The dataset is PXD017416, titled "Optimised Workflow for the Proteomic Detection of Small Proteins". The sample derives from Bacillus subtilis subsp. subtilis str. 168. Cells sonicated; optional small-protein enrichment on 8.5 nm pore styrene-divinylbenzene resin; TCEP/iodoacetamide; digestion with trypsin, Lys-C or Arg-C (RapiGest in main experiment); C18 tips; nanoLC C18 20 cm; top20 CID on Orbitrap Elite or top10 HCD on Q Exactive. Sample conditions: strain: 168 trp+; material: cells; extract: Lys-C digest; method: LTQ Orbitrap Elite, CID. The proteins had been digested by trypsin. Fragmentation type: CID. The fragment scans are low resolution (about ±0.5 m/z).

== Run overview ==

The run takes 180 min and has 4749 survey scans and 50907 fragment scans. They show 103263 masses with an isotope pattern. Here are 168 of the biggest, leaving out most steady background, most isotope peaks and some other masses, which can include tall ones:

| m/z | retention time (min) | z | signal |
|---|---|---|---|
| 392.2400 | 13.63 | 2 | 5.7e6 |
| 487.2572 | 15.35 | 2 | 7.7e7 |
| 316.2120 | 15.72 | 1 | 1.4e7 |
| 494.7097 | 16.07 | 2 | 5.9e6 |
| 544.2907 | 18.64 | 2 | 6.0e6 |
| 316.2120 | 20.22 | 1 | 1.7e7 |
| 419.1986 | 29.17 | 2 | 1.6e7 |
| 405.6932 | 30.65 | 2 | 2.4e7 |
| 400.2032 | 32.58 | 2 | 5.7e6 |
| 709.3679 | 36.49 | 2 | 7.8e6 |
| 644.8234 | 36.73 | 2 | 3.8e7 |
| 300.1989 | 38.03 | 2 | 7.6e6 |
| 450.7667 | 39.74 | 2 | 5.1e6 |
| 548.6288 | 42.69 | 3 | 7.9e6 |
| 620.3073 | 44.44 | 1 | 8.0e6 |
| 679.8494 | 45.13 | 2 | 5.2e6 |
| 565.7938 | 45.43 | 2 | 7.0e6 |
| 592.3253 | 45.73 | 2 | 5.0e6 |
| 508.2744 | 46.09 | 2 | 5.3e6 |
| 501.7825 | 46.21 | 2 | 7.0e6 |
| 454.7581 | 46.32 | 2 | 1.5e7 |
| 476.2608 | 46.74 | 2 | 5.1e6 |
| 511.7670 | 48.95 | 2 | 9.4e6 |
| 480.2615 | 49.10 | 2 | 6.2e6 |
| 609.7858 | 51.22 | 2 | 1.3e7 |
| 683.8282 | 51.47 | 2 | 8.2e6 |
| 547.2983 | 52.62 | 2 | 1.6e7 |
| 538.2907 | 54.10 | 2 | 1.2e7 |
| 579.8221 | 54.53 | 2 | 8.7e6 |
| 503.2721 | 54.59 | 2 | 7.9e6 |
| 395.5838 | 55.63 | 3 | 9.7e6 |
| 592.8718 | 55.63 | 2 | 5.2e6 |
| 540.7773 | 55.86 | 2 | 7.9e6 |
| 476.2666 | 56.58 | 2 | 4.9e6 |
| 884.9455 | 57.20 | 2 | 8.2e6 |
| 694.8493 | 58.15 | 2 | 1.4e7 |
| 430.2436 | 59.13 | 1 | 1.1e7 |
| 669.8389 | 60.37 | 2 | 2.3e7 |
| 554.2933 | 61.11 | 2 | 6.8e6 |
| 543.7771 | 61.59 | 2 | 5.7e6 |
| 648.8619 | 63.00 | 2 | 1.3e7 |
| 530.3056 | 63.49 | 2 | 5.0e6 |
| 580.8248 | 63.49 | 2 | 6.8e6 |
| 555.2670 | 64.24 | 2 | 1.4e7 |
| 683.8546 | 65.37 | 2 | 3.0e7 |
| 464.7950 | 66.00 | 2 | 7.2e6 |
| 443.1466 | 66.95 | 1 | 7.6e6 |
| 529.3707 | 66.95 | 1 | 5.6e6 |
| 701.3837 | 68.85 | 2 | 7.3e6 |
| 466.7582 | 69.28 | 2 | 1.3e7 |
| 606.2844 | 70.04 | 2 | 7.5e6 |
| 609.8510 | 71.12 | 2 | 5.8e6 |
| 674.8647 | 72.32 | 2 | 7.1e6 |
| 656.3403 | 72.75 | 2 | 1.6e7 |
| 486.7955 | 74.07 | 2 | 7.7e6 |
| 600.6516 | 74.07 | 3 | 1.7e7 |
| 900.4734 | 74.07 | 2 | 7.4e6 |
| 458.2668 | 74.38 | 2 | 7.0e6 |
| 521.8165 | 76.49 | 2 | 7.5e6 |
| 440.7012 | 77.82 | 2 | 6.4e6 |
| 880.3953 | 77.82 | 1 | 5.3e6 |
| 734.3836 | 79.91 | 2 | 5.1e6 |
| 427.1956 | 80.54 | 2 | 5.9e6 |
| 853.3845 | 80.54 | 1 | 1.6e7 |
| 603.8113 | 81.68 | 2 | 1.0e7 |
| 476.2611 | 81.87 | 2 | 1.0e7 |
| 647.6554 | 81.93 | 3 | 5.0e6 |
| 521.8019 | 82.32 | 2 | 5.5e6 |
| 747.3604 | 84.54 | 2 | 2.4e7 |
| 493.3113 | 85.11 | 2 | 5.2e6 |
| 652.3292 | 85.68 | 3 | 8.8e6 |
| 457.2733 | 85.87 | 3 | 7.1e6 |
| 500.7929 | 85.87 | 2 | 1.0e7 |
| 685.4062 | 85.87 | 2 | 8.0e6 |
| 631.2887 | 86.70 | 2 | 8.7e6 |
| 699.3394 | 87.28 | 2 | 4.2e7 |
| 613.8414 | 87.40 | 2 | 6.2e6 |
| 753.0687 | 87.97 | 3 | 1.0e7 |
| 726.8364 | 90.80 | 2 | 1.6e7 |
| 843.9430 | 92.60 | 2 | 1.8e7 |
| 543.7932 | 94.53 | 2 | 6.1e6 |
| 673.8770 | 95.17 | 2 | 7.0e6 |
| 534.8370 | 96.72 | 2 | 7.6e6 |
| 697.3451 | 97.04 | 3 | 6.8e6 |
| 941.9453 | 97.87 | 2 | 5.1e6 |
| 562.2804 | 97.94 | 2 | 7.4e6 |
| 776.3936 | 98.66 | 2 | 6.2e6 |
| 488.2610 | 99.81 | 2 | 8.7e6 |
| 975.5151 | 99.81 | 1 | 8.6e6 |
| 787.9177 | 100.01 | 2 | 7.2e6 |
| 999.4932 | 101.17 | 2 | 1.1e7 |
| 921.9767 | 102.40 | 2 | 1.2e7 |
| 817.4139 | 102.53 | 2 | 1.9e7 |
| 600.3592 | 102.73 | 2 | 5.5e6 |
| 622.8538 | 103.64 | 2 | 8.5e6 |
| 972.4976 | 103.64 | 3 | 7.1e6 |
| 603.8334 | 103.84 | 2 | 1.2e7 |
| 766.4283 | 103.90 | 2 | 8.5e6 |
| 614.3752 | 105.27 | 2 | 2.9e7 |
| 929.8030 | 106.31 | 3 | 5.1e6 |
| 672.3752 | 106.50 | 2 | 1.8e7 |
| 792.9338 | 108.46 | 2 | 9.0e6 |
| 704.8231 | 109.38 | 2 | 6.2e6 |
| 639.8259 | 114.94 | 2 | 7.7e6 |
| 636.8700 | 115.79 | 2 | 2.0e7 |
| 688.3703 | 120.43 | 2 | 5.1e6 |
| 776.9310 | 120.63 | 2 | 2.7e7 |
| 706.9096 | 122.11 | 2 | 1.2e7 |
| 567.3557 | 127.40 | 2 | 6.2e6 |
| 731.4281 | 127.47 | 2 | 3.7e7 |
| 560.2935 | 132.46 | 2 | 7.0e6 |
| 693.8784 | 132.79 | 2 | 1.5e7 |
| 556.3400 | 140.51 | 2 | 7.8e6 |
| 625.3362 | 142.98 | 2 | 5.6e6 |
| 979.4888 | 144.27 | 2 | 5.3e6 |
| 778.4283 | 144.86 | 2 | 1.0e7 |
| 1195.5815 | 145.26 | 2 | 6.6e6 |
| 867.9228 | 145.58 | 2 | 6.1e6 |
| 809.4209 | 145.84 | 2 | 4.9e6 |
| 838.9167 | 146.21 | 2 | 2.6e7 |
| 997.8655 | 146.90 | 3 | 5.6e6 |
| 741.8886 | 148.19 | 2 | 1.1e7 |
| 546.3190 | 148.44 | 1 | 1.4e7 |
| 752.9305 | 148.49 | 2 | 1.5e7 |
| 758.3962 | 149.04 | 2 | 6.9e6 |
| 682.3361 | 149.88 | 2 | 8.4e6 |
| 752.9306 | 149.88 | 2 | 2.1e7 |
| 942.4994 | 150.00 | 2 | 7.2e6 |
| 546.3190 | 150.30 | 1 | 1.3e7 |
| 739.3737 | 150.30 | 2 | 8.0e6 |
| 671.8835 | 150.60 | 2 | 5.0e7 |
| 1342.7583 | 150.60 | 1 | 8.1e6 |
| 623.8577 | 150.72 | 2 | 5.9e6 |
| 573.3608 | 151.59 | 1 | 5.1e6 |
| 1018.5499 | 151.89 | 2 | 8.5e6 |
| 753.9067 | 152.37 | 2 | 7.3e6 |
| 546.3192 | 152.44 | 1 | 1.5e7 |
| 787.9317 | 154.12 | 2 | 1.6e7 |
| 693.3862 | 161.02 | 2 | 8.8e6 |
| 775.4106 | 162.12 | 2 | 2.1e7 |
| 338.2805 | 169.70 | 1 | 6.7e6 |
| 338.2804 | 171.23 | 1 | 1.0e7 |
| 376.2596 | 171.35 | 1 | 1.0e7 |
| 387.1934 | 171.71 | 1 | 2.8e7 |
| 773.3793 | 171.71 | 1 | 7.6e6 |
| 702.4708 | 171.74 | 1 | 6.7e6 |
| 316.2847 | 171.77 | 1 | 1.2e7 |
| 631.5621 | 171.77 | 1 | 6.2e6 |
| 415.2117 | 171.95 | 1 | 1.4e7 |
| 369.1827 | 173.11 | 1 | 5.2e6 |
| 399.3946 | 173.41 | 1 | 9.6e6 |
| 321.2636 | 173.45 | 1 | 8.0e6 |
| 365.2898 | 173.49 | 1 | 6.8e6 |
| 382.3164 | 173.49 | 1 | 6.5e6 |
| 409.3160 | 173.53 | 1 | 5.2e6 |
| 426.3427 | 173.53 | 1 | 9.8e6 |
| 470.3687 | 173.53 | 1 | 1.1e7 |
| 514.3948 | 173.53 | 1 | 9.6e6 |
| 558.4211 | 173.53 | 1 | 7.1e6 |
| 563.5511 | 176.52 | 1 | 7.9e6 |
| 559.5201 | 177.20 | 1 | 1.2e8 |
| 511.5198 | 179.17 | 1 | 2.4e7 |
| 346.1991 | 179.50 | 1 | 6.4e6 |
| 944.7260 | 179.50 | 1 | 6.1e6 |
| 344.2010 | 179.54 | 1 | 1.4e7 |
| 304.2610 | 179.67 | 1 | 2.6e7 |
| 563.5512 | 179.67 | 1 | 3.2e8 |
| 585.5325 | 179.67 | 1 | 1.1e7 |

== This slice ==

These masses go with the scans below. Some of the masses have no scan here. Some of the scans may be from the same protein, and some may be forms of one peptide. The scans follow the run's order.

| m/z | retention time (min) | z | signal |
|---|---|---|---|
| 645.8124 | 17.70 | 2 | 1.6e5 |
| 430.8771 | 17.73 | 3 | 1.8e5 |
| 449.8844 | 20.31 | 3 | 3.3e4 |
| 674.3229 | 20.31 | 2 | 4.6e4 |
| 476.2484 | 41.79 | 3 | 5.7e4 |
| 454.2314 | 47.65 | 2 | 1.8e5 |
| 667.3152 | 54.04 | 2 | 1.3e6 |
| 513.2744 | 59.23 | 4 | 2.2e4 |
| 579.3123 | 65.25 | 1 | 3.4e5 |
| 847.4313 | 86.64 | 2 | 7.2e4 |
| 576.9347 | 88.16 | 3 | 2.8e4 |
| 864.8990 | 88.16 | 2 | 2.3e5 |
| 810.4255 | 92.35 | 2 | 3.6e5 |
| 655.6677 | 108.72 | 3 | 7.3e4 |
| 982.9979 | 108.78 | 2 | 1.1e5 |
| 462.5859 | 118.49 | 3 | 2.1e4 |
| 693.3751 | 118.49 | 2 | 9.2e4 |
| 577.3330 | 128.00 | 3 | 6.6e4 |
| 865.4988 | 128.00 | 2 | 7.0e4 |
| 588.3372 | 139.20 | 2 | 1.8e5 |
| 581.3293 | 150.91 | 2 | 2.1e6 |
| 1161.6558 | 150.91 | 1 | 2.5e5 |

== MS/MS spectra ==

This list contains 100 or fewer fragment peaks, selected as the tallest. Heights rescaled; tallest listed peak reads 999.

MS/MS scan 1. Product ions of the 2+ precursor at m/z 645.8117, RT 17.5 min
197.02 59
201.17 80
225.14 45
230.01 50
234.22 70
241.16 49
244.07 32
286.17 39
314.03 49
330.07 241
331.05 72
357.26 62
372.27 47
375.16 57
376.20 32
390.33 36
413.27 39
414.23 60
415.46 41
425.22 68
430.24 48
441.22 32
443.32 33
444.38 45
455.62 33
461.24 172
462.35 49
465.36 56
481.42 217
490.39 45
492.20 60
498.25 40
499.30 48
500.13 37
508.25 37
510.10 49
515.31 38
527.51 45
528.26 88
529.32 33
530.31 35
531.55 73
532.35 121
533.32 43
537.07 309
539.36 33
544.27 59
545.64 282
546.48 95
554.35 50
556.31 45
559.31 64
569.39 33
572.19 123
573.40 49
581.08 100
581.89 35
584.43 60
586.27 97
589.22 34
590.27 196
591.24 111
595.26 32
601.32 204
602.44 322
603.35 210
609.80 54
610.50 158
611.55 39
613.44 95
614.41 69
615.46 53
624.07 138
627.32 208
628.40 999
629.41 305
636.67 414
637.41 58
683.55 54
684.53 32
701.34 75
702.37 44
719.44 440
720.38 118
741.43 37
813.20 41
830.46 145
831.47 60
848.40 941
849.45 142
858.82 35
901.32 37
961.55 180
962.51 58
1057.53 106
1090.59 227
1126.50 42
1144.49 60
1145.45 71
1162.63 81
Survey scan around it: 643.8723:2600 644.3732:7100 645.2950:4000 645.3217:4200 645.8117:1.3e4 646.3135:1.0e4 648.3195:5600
Matched peaks: 234.22 (y2); 390.33 (y3); 461.24 (y4); 590.27 (y5); 719.44 (y6); 848.40 (y7); 961.55 (y8); 481.42 (y8++); 1090.59 (y9); 545.64 (y9++); 610.50 (y10++); 201.17 (b2); 330.07 (b3); 572.19 (b5); 901.32 (b8); 1057.53 (b9); 1144.49 (b10); 372.27 (y3-H2O); 601.32 (y10-H2O++); 425.22 (b4-H2O); 1126.50 (b10-H2O); 830.46 (b7 or y7-H2O); 636.67 (parent-H2O++); 462.35 (y4 isotope); 720.38 (y6 isotope); 849.45 (y7 isotope); 962.51 (y8 isotope)
Call: AEEIEEEARSK, probability 99%
From: Global transcriptional regulator CodY (codY, P39779)

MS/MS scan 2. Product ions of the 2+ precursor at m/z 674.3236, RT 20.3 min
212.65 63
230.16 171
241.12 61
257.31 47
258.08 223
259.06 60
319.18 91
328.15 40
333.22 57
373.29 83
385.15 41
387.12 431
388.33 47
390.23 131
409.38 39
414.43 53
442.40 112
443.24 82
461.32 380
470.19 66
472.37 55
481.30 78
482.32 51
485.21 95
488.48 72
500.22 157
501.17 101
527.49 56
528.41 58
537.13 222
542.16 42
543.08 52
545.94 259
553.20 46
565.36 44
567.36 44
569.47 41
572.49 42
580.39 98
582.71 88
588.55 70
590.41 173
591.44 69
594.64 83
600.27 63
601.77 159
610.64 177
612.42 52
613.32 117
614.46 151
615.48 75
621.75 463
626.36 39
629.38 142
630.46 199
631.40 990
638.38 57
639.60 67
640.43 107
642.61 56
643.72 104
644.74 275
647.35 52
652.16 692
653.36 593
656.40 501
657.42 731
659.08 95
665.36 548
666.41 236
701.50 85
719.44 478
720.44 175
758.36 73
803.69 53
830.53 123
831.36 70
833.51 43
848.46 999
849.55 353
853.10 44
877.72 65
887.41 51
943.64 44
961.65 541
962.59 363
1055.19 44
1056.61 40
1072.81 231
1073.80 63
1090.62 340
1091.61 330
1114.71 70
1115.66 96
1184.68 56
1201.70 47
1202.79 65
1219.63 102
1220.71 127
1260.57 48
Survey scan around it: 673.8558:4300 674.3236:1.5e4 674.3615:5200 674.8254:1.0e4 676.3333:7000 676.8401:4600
Against scan 1, this peptide measures about 57.02 Da heavier. Recurring here: that scan's y5, y6, y7, y8, y8++, y9, y9++ and y10++. Moved by the same mass: scan 1's b2 to 258.08, b3 to 387.12, b5 to 629.38.
Matched peaks: 390.23 (y3); 461.32 (y4); 590.41 (y5); 719.44 (y6); 848.46 (y7); 961.65 (y8); 481.30 (y8++); 1090.62 (y9); 545.94 (y9++); 1219.63 (y10); 610.64 (y10++); 258.08 (b2); 387.12 (b3); 500.22 (b4); 629.38 (b5); 758.36 (b6); 887.41 (b7); 373.29 (y3-NH3); 830.53 (y7-H2O); 230.16 (a2); 665.36 (parent-H2O++); 591.44 (y5 isotope); 720.44 (y6 isotope); 849.55 (y7 isotope); 962.59 (y8 isotope)
Call: [+57.0215]-AEEIEEEARSK, probability 85%
From: Global transcriptional regulator CodY (codY, P39779)

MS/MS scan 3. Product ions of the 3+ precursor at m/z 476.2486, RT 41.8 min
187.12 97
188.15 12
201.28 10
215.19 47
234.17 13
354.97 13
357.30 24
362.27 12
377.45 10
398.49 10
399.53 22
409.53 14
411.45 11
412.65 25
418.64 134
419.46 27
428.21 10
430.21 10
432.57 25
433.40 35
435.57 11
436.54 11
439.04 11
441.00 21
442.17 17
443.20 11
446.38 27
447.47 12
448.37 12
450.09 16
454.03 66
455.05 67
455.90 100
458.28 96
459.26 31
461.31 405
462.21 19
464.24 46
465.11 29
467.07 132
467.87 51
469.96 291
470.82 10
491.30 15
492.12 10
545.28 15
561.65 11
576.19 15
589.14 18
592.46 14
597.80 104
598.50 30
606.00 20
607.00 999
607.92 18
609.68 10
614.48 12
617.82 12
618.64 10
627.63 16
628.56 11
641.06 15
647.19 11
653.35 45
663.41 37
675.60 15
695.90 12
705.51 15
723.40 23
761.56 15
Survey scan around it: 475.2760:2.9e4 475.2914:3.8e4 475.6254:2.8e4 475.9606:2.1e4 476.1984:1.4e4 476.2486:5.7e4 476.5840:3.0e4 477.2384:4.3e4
Matched peaks: 607.00 (y11++); 663.41 (y12++); 215.19 (b2); 597.80 (y11-H2O++); 187.12 (a2)
Call: TIGRFGSYAPTEK, probability 65%
From: Regulator of sigma-W protease RasP (rasP, O31754), if the peptide is right

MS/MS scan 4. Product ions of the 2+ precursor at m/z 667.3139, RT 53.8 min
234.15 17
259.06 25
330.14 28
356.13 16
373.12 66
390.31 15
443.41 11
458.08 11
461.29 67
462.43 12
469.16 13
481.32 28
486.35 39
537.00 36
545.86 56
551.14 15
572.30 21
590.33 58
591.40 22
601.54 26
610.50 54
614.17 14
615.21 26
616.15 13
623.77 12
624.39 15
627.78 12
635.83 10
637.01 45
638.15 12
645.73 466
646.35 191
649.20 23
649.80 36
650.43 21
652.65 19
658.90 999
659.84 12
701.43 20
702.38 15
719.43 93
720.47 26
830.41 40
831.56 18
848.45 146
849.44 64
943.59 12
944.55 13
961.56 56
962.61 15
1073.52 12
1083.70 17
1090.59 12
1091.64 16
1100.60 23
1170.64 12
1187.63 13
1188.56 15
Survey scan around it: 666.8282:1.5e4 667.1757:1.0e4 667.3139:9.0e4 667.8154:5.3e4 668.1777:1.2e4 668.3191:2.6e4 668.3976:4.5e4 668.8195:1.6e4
Relative to scan 2, this peptide measures about 14.02 Da lighter. Shared peaks include that scan's y4, y5, y6, y7, y8, y8++, y9++ and y10++. Moved by the same mass: scan 2's b3 to 373.12, b4 to 486.35, b5 to 615.21.
Matched peaks: 390.31 (y3); 461.29 (y4); 590.33 (y5); 719.43 (y6); 848.45 (y7); 961.56 (y8); 481.32 (y8++); 545.86 (y9++); 610.50 (y10++); 373.12 (b3); 486.35 (b4); 615.21 (b5); 1100.60 (b9); 572.30 (y5-H2O); 830.41 (y7-H2O); 462.43 (y4 isotope); 591.40 (y5 isotope); 616.15 (b5 isotope); 720.47 (y6 isotope); 831.56 (y7-H2O isotope); 849.44 (y7 isotope); 962.61 (y8 isotope)
Call: [+43.0058]-AEEIEEEARSK, probability 90%
From: Global transcriptional regulator CodY (codY, P39779)

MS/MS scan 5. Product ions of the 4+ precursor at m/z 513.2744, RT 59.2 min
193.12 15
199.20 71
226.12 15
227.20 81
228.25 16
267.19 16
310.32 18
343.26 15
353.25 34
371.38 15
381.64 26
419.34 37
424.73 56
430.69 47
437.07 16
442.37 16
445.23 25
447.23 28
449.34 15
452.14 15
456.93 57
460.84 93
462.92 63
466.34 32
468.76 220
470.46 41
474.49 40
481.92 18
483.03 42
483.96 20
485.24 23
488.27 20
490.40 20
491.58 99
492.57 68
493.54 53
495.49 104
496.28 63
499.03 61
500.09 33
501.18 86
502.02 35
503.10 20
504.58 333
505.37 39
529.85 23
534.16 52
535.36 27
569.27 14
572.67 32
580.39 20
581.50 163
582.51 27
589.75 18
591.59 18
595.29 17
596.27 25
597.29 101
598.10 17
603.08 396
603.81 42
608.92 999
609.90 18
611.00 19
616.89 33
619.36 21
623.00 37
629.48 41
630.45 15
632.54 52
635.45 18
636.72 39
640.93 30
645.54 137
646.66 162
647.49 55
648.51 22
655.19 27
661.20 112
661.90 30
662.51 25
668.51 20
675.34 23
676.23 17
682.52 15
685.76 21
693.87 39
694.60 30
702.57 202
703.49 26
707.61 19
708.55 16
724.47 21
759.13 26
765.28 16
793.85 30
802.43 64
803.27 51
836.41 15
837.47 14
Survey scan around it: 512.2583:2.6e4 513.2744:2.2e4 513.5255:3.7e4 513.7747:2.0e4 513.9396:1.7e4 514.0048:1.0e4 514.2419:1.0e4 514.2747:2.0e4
Matched peaks: 460.84 (y7++); 581.50 (y9++); 645.54 (y10++); 702.57 (y11++); 468.76 (y11+++); 608.92 (y15+++); 646.66 (y16+++); 227.20 (b2); 447.23 (b4); 199.20 (a2)
Call: LLGYSINQQIENDRMKK, probability 99%
From: Global transcriptional regulator CodY (codY, P39779)

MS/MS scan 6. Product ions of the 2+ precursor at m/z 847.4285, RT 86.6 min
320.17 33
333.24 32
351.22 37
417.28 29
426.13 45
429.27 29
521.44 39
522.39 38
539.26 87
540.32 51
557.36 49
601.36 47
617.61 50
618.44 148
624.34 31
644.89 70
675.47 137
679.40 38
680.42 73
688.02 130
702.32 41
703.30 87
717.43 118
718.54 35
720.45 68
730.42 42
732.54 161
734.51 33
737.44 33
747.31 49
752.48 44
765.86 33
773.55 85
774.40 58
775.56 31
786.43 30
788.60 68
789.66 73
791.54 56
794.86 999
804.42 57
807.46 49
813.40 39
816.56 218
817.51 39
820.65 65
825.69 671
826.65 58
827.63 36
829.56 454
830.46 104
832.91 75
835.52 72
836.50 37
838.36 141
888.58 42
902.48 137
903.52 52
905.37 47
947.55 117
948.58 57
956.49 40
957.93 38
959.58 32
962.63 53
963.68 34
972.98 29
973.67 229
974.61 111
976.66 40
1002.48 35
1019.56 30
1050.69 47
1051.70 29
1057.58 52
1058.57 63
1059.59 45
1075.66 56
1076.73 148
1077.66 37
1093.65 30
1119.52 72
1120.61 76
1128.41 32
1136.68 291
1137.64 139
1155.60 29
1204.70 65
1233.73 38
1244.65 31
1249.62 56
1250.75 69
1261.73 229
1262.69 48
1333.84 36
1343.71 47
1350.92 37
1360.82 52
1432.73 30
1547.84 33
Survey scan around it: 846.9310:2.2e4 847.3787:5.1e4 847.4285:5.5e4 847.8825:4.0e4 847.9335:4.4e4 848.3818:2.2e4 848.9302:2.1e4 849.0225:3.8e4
Matched peaks: -
Call: no confident match

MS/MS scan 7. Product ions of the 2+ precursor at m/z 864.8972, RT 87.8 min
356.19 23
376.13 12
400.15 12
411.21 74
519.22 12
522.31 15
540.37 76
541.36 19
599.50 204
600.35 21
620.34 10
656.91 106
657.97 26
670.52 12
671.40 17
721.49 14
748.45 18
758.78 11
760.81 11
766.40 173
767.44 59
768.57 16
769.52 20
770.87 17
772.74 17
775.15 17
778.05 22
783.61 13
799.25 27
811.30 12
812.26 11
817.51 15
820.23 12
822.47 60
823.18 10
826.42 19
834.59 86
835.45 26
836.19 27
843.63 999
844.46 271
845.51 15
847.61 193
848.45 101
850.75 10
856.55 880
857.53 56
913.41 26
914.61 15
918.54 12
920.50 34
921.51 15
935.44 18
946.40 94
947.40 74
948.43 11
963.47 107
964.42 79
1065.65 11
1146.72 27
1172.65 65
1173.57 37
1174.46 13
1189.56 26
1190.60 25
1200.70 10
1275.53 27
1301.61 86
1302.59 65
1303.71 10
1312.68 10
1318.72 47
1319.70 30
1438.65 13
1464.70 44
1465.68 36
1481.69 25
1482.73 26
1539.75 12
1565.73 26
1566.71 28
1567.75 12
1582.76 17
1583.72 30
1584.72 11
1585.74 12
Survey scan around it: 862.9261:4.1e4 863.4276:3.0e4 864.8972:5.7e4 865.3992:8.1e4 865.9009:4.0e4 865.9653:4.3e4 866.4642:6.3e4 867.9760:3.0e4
Matched peaks: 411.21 (y3); 540.37 (y4); 766.40 (y6); 913.41 (y7); 599.50 (y9++); 656.91 (y10++); 778.05 (y12++); 963.47 (b7); 1189.56 (b9); 1318.72 (b10); 1481.69 (b11); 799.25 (b6-NH3); 946.40 (b7-NH3); 1172.65 (b9-NH3); 1301.61 (b10-NH3); 1464.70 (b11-NH3); 1565.73 (b12-NH3); 541.36 (y4 isotope); 767.44 (y6 isotope); 964.42 (b7 isotope); 1173.57 (b9-NH3 isotope); 1302.59 (b10-NH3 isotope); 1319.70 (b10 isotope); 1465.68 (b11-NH3 isotope); 1482.73 (b11 isotope); 1566.71 (b12-NH3 isotope)
Call: [+43.0058]-MLEDRQFPEEYTK, probability 90%
From: Global transcriptional regulator CodY (codY, P39779)

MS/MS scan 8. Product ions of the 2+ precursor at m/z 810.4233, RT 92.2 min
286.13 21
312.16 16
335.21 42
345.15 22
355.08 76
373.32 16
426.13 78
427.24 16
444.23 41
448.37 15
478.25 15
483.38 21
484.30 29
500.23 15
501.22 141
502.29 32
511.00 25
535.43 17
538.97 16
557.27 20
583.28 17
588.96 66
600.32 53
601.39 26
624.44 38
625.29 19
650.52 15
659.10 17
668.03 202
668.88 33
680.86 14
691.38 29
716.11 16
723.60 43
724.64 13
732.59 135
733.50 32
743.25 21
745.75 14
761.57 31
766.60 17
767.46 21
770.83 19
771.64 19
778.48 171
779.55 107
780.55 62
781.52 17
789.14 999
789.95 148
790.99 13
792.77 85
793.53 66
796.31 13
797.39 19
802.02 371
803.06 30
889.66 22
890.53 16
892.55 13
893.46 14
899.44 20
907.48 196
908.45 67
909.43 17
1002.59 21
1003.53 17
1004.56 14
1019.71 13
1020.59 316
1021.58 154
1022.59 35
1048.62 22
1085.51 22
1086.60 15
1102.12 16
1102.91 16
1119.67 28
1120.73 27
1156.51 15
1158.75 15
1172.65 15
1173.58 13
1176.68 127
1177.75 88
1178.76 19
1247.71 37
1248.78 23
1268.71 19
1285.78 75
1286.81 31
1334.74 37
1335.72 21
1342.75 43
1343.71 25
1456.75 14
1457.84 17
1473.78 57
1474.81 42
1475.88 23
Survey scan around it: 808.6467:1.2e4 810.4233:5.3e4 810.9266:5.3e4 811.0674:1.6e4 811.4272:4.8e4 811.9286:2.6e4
Matched peaks: 335.21 (y3); 691.38 (y6); 778.48 (y7); 907.48 (y8); 1020.59 (y9); 511.00 (y9++); 1119.67 (y10); 1176.68 (y11); 588.96 (y11++); 1247.71 (y12); 624.44 (y12++); 1334.74 (y13); 668.03 (y13++); 732.59 (y14++); 286.13 (b2); 444.23 (b4); 501.22 (b5); 600.32 (b6); 1085.51 (b10); 1285.78 (b12); 1342.75 (b13); 1473.78 (b14); 1002.59 (y9-H2O); 483.38 (b5-H2O); 345.15 (a3); 502.29 (b5 isotope); 601.39 (b6 isotope); 779.55 (y7 isotope); 908.45 (y8 isotope); 1021.58 (y9 isotope); 1086.60 (b10 isotope); 1177.75 (y11 isotope); 1248.78 (y12 isotope); 1286.81 (b12 isotope); 1335.72 (y13 isotope); 1343.71 (b13 isotope); 1474.81 (b14 isotope)
Call: [+43.0058]-LESAGVIESRSLGMK, probability 85%
From: Global transcriptional regulator CodY (codY, P39779)

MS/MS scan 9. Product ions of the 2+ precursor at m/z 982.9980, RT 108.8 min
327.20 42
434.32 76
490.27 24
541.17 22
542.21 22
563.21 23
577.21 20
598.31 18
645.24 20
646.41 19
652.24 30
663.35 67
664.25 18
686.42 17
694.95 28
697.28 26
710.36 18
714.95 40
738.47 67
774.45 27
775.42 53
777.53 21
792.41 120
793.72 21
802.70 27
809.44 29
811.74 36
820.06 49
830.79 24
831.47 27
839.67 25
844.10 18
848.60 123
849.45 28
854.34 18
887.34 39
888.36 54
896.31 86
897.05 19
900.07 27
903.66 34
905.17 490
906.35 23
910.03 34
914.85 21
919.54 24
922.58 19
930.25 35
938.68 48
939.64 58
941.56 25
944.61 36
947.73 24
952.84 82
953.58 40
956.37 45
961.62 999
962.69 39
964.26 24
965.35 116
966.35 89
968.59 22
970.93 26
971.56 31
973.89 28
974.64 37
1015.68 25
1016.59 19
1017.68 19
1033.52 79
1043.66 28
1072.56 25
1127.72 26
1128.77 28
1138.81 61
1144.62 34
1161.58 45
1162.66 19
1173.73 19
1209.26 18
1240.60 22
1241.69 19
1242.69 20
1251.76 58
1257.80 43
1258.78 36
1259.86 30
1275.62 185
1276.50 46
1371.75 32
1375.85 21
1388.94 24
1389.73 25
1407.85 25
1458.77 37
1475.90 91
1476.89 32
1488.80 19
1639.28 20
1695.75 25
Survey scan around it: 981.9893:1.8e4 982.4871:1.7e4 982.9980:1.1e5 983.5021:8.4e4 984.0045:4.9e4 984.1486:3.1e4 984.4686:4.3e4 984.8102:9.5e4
Matched peaks: 434.32 (y3); 663.35 (y5); 792.41 (y6); 1033.52 (y8); 1161.58 (y9); 1275.62 (y10); 694.95 (y11++); 1475.90 (y12); 738.47 (y12++); 1695.75 (y14); 848.60 (y14++); 905.17 (y15++); 327.20 (b3); 490.27 (b4); 1173.73 (b10); 774.45 (y6-H2O); 775.42 (y6-NH3); 888.36 (y7-NH3); 1144.62 (y9-NH3); 1371.75 (y11-NH3); 1458.77 (y12-NH3); 664.25 (y5 isotope); 1162.66 (y9 isotope); 1276.50 (y10 isotope); 1476.89 (y12 isotope)
Call: [+43.0058]-LLGYSINQQIENDRMK, probability 85%
From: Global transcriptional regulator CodY (codY, P39779)

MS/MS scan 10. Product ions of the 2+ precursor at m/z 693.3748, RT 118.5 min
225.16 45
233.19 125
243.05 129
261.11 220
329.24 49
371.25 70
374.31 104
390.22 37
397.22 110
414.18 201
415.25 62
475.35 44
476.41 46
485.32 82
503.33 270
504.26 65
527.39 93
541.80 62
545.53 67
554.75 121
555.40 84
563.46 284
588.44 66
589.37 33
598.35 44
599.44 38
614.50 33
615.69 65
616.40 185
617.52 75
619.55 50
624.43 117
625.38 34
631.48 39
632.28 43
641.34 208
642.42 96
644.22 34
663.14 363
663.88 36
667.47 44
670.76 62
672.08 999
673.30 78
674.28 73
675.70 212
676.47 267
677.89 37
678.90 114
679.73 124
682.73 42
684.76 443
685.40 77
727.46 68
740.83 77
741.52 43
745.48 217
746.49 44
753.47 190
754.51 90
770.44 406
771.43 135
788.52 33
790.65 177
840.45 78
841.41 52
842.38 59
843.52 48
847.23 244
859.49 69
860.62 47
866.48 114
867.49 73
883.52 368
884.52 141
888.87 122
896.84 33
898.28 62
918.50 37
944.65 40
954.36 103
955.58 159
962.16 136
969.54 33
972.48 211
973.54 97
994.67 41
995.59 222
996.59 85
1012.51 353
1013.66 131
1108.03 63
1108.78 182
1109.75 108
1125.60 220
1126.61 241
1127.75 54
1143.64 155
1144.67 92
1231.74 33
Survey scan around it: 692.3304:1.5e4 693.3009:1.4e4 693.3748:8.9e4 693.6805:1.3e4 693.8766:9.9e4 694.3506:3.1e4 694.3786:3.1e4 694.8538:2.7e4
Matched peaks: 243.05 (y2); 414.18 (y3); 527.39 (y4); 641.34 (y5); 770.44 (y6); 883.52 (y7); 1012.51 (y8); 1125.60 (y9); 261.11 (b2); 374.31 (b3); 503.33 (b4); 616.40 (b5); 745.48 (b6); 859.49 (b7); 972.48 (b8); 1143.64 (b9); 225.16 (y2-H2O); 397.22 (y3-NH3); 866.48 (y7-NH3); 485.32 (b4-H2O); 598.35 (b5-H2O); 727.46 (b6-H2O); 842.38 (b7-NH3); 955.58 (b8-NH3); 1126.61 (b9-NH3); 233.19 (a2); 475.35 (a4); 563.46 (y9++ or b9-H2O++); 684.76 (parent-H2O++); 415.25 (y3 isotope); 504.26 (b4 isotope); 617.52 (b5 isotope); 642.42 (y5 isotope); 746.49 (b6 isotope); 771.43 (y6 isotope); 860.62 (b7 isotope); 867.49 (y7-NH3 isotope); 884.52 (y7 isotope); 973.54 (b8 isotope); 1013.66 (y8 isotope); 1127.75 (b9-NH3 isotope); 1144.67 (b9 isotope)
Call: FLIELENLK[+43.0058]SH, probability 90%
From: Global transcriptional regulator CodY (codY, P39779)

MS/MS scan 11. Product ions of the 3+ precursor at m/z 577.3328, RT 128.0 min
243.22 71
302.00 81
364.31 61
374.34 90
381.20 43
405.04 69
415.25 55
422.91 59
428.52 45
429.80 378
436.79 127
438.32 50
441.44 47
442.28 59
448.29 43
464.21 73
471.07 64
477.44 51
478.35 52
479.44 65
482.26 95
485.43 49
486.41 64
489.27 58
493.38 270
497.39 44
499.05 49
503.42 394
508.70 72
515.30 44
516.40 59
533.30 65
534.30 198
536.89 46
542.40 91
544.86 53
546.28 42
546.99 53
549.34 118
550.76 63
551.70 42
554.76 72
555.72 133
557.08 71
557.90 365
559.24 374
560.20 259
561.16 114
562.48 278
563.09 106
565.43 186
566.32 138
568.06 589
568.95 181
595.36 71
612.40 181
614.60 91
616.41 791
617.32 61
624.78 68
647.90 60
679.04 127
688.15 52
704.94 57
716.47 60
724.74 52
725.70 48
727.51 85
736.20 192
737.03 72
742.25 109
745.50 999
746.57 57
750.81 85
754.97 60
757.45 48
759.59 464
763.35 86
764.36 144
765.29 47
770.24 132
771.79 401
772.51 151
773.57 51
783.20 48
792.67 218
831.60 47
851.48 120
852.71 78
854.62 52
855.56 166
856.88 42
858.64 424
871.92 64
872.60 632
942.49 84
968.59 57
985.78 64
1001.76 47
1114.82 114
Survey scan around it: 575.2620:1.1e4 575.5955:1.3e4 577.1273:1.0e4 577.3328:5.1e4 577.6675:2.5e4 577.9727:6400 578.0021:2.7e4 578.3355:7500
Matched peaks: 374.34 (y3); 503.42 (y4); 616.41 (y5); 745.50 (y6); 858.64 (y7); 429.80 (y7++); 441.44 (b4); 612.40 (b5); 872.60 (b7); 436.79 (b7++); 985.78 (b8); 493.38 (b8++); 1114.82 (b9); 557.90 (b9++); 614.60 (b10++); 679.04 (b11++); 736.20 (b12++); 792.67 (b13++); 595.36 (b5-NH3); 854.62 (b7-H2O); 855.56 (b7-NH3); 759.59 (y12++ or b6); 617.32 (y5 isotope); 746.57 (y6 isotope)
Call: VLNNK[+43.0058]FLIELENLK, probability 85%; [+43.0058]-VLNNKFLIELENLK, probability 5%
From: Global transcriptional regulator CodY (codY, P39779)

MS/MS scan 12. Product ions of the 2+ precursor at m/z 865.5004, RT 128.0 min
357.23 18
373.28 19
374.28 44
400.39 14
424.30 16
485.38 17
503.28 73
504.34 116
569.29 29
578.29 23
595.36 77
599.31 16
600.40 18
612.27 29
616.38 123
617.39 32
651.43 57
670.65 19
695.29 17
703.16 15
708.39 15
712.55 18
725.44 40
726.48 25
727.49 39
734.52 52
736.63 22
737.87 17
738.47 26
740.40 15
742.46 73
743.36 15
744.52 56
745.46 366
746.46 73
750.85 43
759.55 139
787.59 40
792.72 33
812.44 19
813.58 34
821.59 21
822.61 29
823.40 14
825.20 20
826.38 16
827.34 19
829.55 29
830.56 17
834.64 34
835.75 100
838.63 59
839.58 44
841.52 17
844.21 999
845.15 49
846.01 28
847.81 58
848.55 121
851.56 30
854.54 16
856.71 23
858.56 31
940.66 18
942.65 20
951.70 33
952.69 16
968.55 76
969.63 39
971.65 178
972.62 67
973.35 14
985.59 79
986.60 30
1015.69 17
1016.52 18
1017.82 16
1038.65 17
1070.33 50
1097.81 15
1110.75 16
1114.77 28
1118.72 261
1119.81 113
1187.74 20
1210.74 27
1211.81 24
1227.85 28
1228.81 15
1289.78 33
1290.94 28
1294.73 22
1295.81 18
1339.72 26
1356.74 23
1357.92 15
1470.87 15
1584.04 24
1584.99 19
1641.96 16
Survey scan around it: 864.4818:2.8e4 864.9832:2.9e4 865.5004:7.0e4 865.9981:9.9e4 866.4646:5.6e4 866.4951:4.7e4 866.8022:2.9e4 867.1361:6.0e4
Same neutral mass as scan 11, in a different charge state and at about the same time. The peaks in common include scan 11's b5, b8, b9, y3, y4, y5, y6 and y7.
Matched peaks: 374.28 (y3); 503.28 (y4); 616.38 (y5); 745.46 (y6); 858.56 (y7); 971.65 (y8); 1118.72 (y9); 1289.78 (y10); 612.27 (b5); 759.55 (b6); 985.59 (b8); 1114.77 (b9); 1227.85 (b10); 1356.74 (b11); 1470.87 (b12); 1584.04 (b13); 727.49 (y6-H2O); 595.36 (b5-NH3); 742.46 (b6-NH3); 968.55 (b8-NH3); 1210.74 (b10-NH3); 1339.72 (b11-NH3); 856.71 (parent-H2O++); 617.39 (y5 isotope); 743.36 (b6-NH3 isotope); 746.46 (y6 isotope); 969.63 (b8-NH3 isotope); 972.62 (y8 isotope); 986.60 (b8 isotope); 1119.81 (y9 isotope); 1211.81 (b10-NH3 isotope); 1228.81 (b10 isotope); 1290.94 (y10 isotope); 1357.92 (b11 isotope); 1584.99 (b13 isotope)
Call: VLNNK[+43.0058]FLIELENLK, probability 70%; [+43.0058]-VLNNKFLIELENLK, probability 20%
From: Global transcriptional regulator CodY (codY, P39779)

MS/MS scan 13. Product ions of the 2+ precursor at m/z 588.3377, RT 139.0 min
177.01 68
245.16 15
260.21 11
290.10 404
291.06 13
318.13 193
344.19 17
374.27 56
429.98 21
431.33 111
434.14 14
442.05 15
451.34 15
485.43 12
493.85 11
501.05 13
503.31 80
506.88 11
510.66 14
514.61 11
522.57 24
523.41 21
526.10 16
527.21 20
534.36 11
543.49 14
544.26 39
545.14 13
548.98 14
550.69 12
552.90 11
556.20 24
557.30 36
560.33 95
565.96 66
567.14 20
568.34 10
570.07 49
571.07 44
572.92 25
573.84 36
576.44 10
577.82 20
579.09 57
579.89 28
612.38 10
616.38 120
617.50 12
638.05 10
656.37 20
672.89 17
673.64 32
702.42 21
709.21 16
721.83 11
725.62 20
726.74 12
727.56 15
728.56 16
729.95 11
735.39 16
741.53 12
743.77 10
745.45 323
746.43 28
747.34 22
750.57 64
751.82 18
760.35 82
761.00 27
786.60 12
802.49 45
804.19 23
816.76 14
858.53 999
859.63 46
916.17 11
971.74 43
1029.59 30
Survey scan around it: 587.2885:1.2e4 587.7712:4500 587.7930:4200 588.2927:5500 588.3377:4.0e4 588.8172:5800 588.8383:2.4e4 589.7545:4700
Compared with scan 11, the neutral mass is about 554.32 Da lighter. Shared peaks include scan 11's y3, y4, y5, y6, y7 and y7++. Shifted by that mass: scan 11's b7 to 318.13 (b2 here), b8 to 431.33 (b3 here), b9 to 560.33 (b4 here).
Matched peaks: 374.27 (y3); 503.31 (y4); 616.38 (y5); 745.45 (y6); 858.53 (y7); 429.98 (y7++); 971.74 (y8); 318.13 (b2); 431.33 (b3); 560.33 (b4); 802.49 (b6); 1029.59 (b8); 290.10 (a2); 617.50 (y5 isotope); 746.43 (y6 isotope); 859.63 (y7 isotope)
Call: [+57.0215]-FLIELENLK, probability 70%
From: Global transcriptional regulator CodY (codY, P39779), if the peptide is right

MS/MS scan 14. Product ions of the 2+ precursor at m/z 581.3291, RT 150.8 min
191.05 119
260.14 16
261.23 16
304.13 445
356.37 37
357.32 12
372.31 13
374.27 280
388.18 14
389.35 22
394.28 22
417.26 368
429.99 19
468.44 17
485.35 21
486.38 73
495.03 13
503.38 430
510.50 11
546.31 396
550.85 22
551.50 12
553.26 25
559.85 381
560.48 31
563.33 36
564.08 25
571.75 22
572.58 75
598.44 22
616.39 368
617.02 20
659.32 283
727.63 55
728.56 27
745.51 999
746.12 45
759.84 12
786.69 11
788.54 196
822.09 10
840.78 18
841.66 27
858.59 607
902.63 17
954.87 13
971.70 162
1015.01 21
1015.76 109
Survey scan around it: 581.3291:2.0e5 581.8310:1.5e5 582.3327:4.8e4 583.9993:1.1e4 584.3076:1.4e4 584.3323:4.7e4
Relative to scan 11, this peptide measures about 568.33 Da lighter. The peaks in common include scan 11's y3, y4, y5, y6 and y7. Moved by the same mass: that scan's b7 to 304.13 (b2 here), b8 to 417.26 (b3 here), b9 to 546.31 (b4 here).
Matched peaks: 374.27 (y3); 503.38 (y4); 616.39 (y5); 745.51 (y6); 858.59 (y7); 971.70 (y8); 191.05 (b1); 304.13 (b2); 417.26 (b3); 546.31 (b4); 659.32 (b5); 788.54 (b6); 1015.76 (b8); 356.37 (y3-H2O); 485.35 (y4-H2O); 598.44 (y5-H2O); 389.35 (a3); 572.58 (parent-H2O++)
Call: [+43.0058]-FLIELENLK, probability 90%
From: Global transcriptional regulator CodY (codY, P39779)

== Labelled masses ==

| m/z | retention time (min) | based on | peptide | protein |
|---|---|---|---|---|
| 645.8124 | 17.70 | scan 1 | AEEIEEEARSK | codY |
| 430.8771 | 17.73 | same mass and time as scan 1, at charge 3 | AEEIEEEARSK | codY |
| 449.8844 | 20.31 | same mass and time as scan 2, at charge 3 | [+57.0215]-AEEIEEEARSK | codY |
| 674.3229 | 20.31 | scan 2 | [+57.0215]-AEEIEEEARSK | codY |
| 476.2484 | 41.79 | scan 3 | TIGRFGSYAPTEK (uncertain) | rasP, if the peptide is right |
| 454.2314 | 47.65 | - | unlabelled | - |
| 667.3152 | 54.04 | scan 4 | [+43.0058]-AEEIEEEARSK | codY |
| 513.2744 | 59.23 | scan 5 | LLGYSINQQIENDRMKK | codY |
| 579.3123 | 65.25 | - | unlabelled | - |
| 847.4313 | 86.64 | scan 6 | unlabelled | - |
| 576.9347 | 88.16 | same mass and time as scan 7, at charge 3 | [+43.0058]-MLEDRQFPEEYTK | codY |
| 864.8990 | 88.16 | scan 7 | [+43.0058]-MLEDRQFPEEYTK | codY |
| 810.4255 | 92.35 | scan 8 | [+43.0058]-LESAGVIESRSLGMK | codY |
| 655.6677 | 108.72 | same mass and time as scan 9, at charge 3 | [+43.0058]-LLGYSINQQIENDRMK | codY |
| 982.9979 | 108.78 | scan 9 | [+43.0058]-LLGYSINQQIENDRMK | codY |
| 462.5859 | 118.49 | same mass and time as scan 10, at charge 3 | FLIELENLK[+43.0058]SH | codY |
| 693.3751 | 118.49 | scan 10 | FLIELENLK[+43.0058]SH | codY |
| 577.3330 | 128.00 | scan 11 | VLNNK[+43.0058]FLIELENLK (site uncertain) | codY |
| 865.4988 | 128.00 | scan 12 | VLNNK[+43.0058]FLIELENLK (site uncertain) | codY |
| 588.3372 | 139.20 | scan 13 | [+57.0215]-FLIELENLK (uncertain) | codY, if the peptide is right |
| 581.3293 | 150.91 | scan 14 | [+43.0058]-FLIELENLK | codY |
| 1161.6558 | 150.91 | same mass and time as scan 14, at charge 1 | [+43.0058]-FLIELENLK | codY |

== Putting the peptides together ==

- Scans 1, 2, 4, 5, 7, 8, 9, 10, 11, 12 and 14: 8 peptides of Global transcriptional regulator CodY (codY, P39779). These scans cover residues 48-77, 159-169, 224-238 and 244-259 of its 259 residues. Scan 13 may belong here too.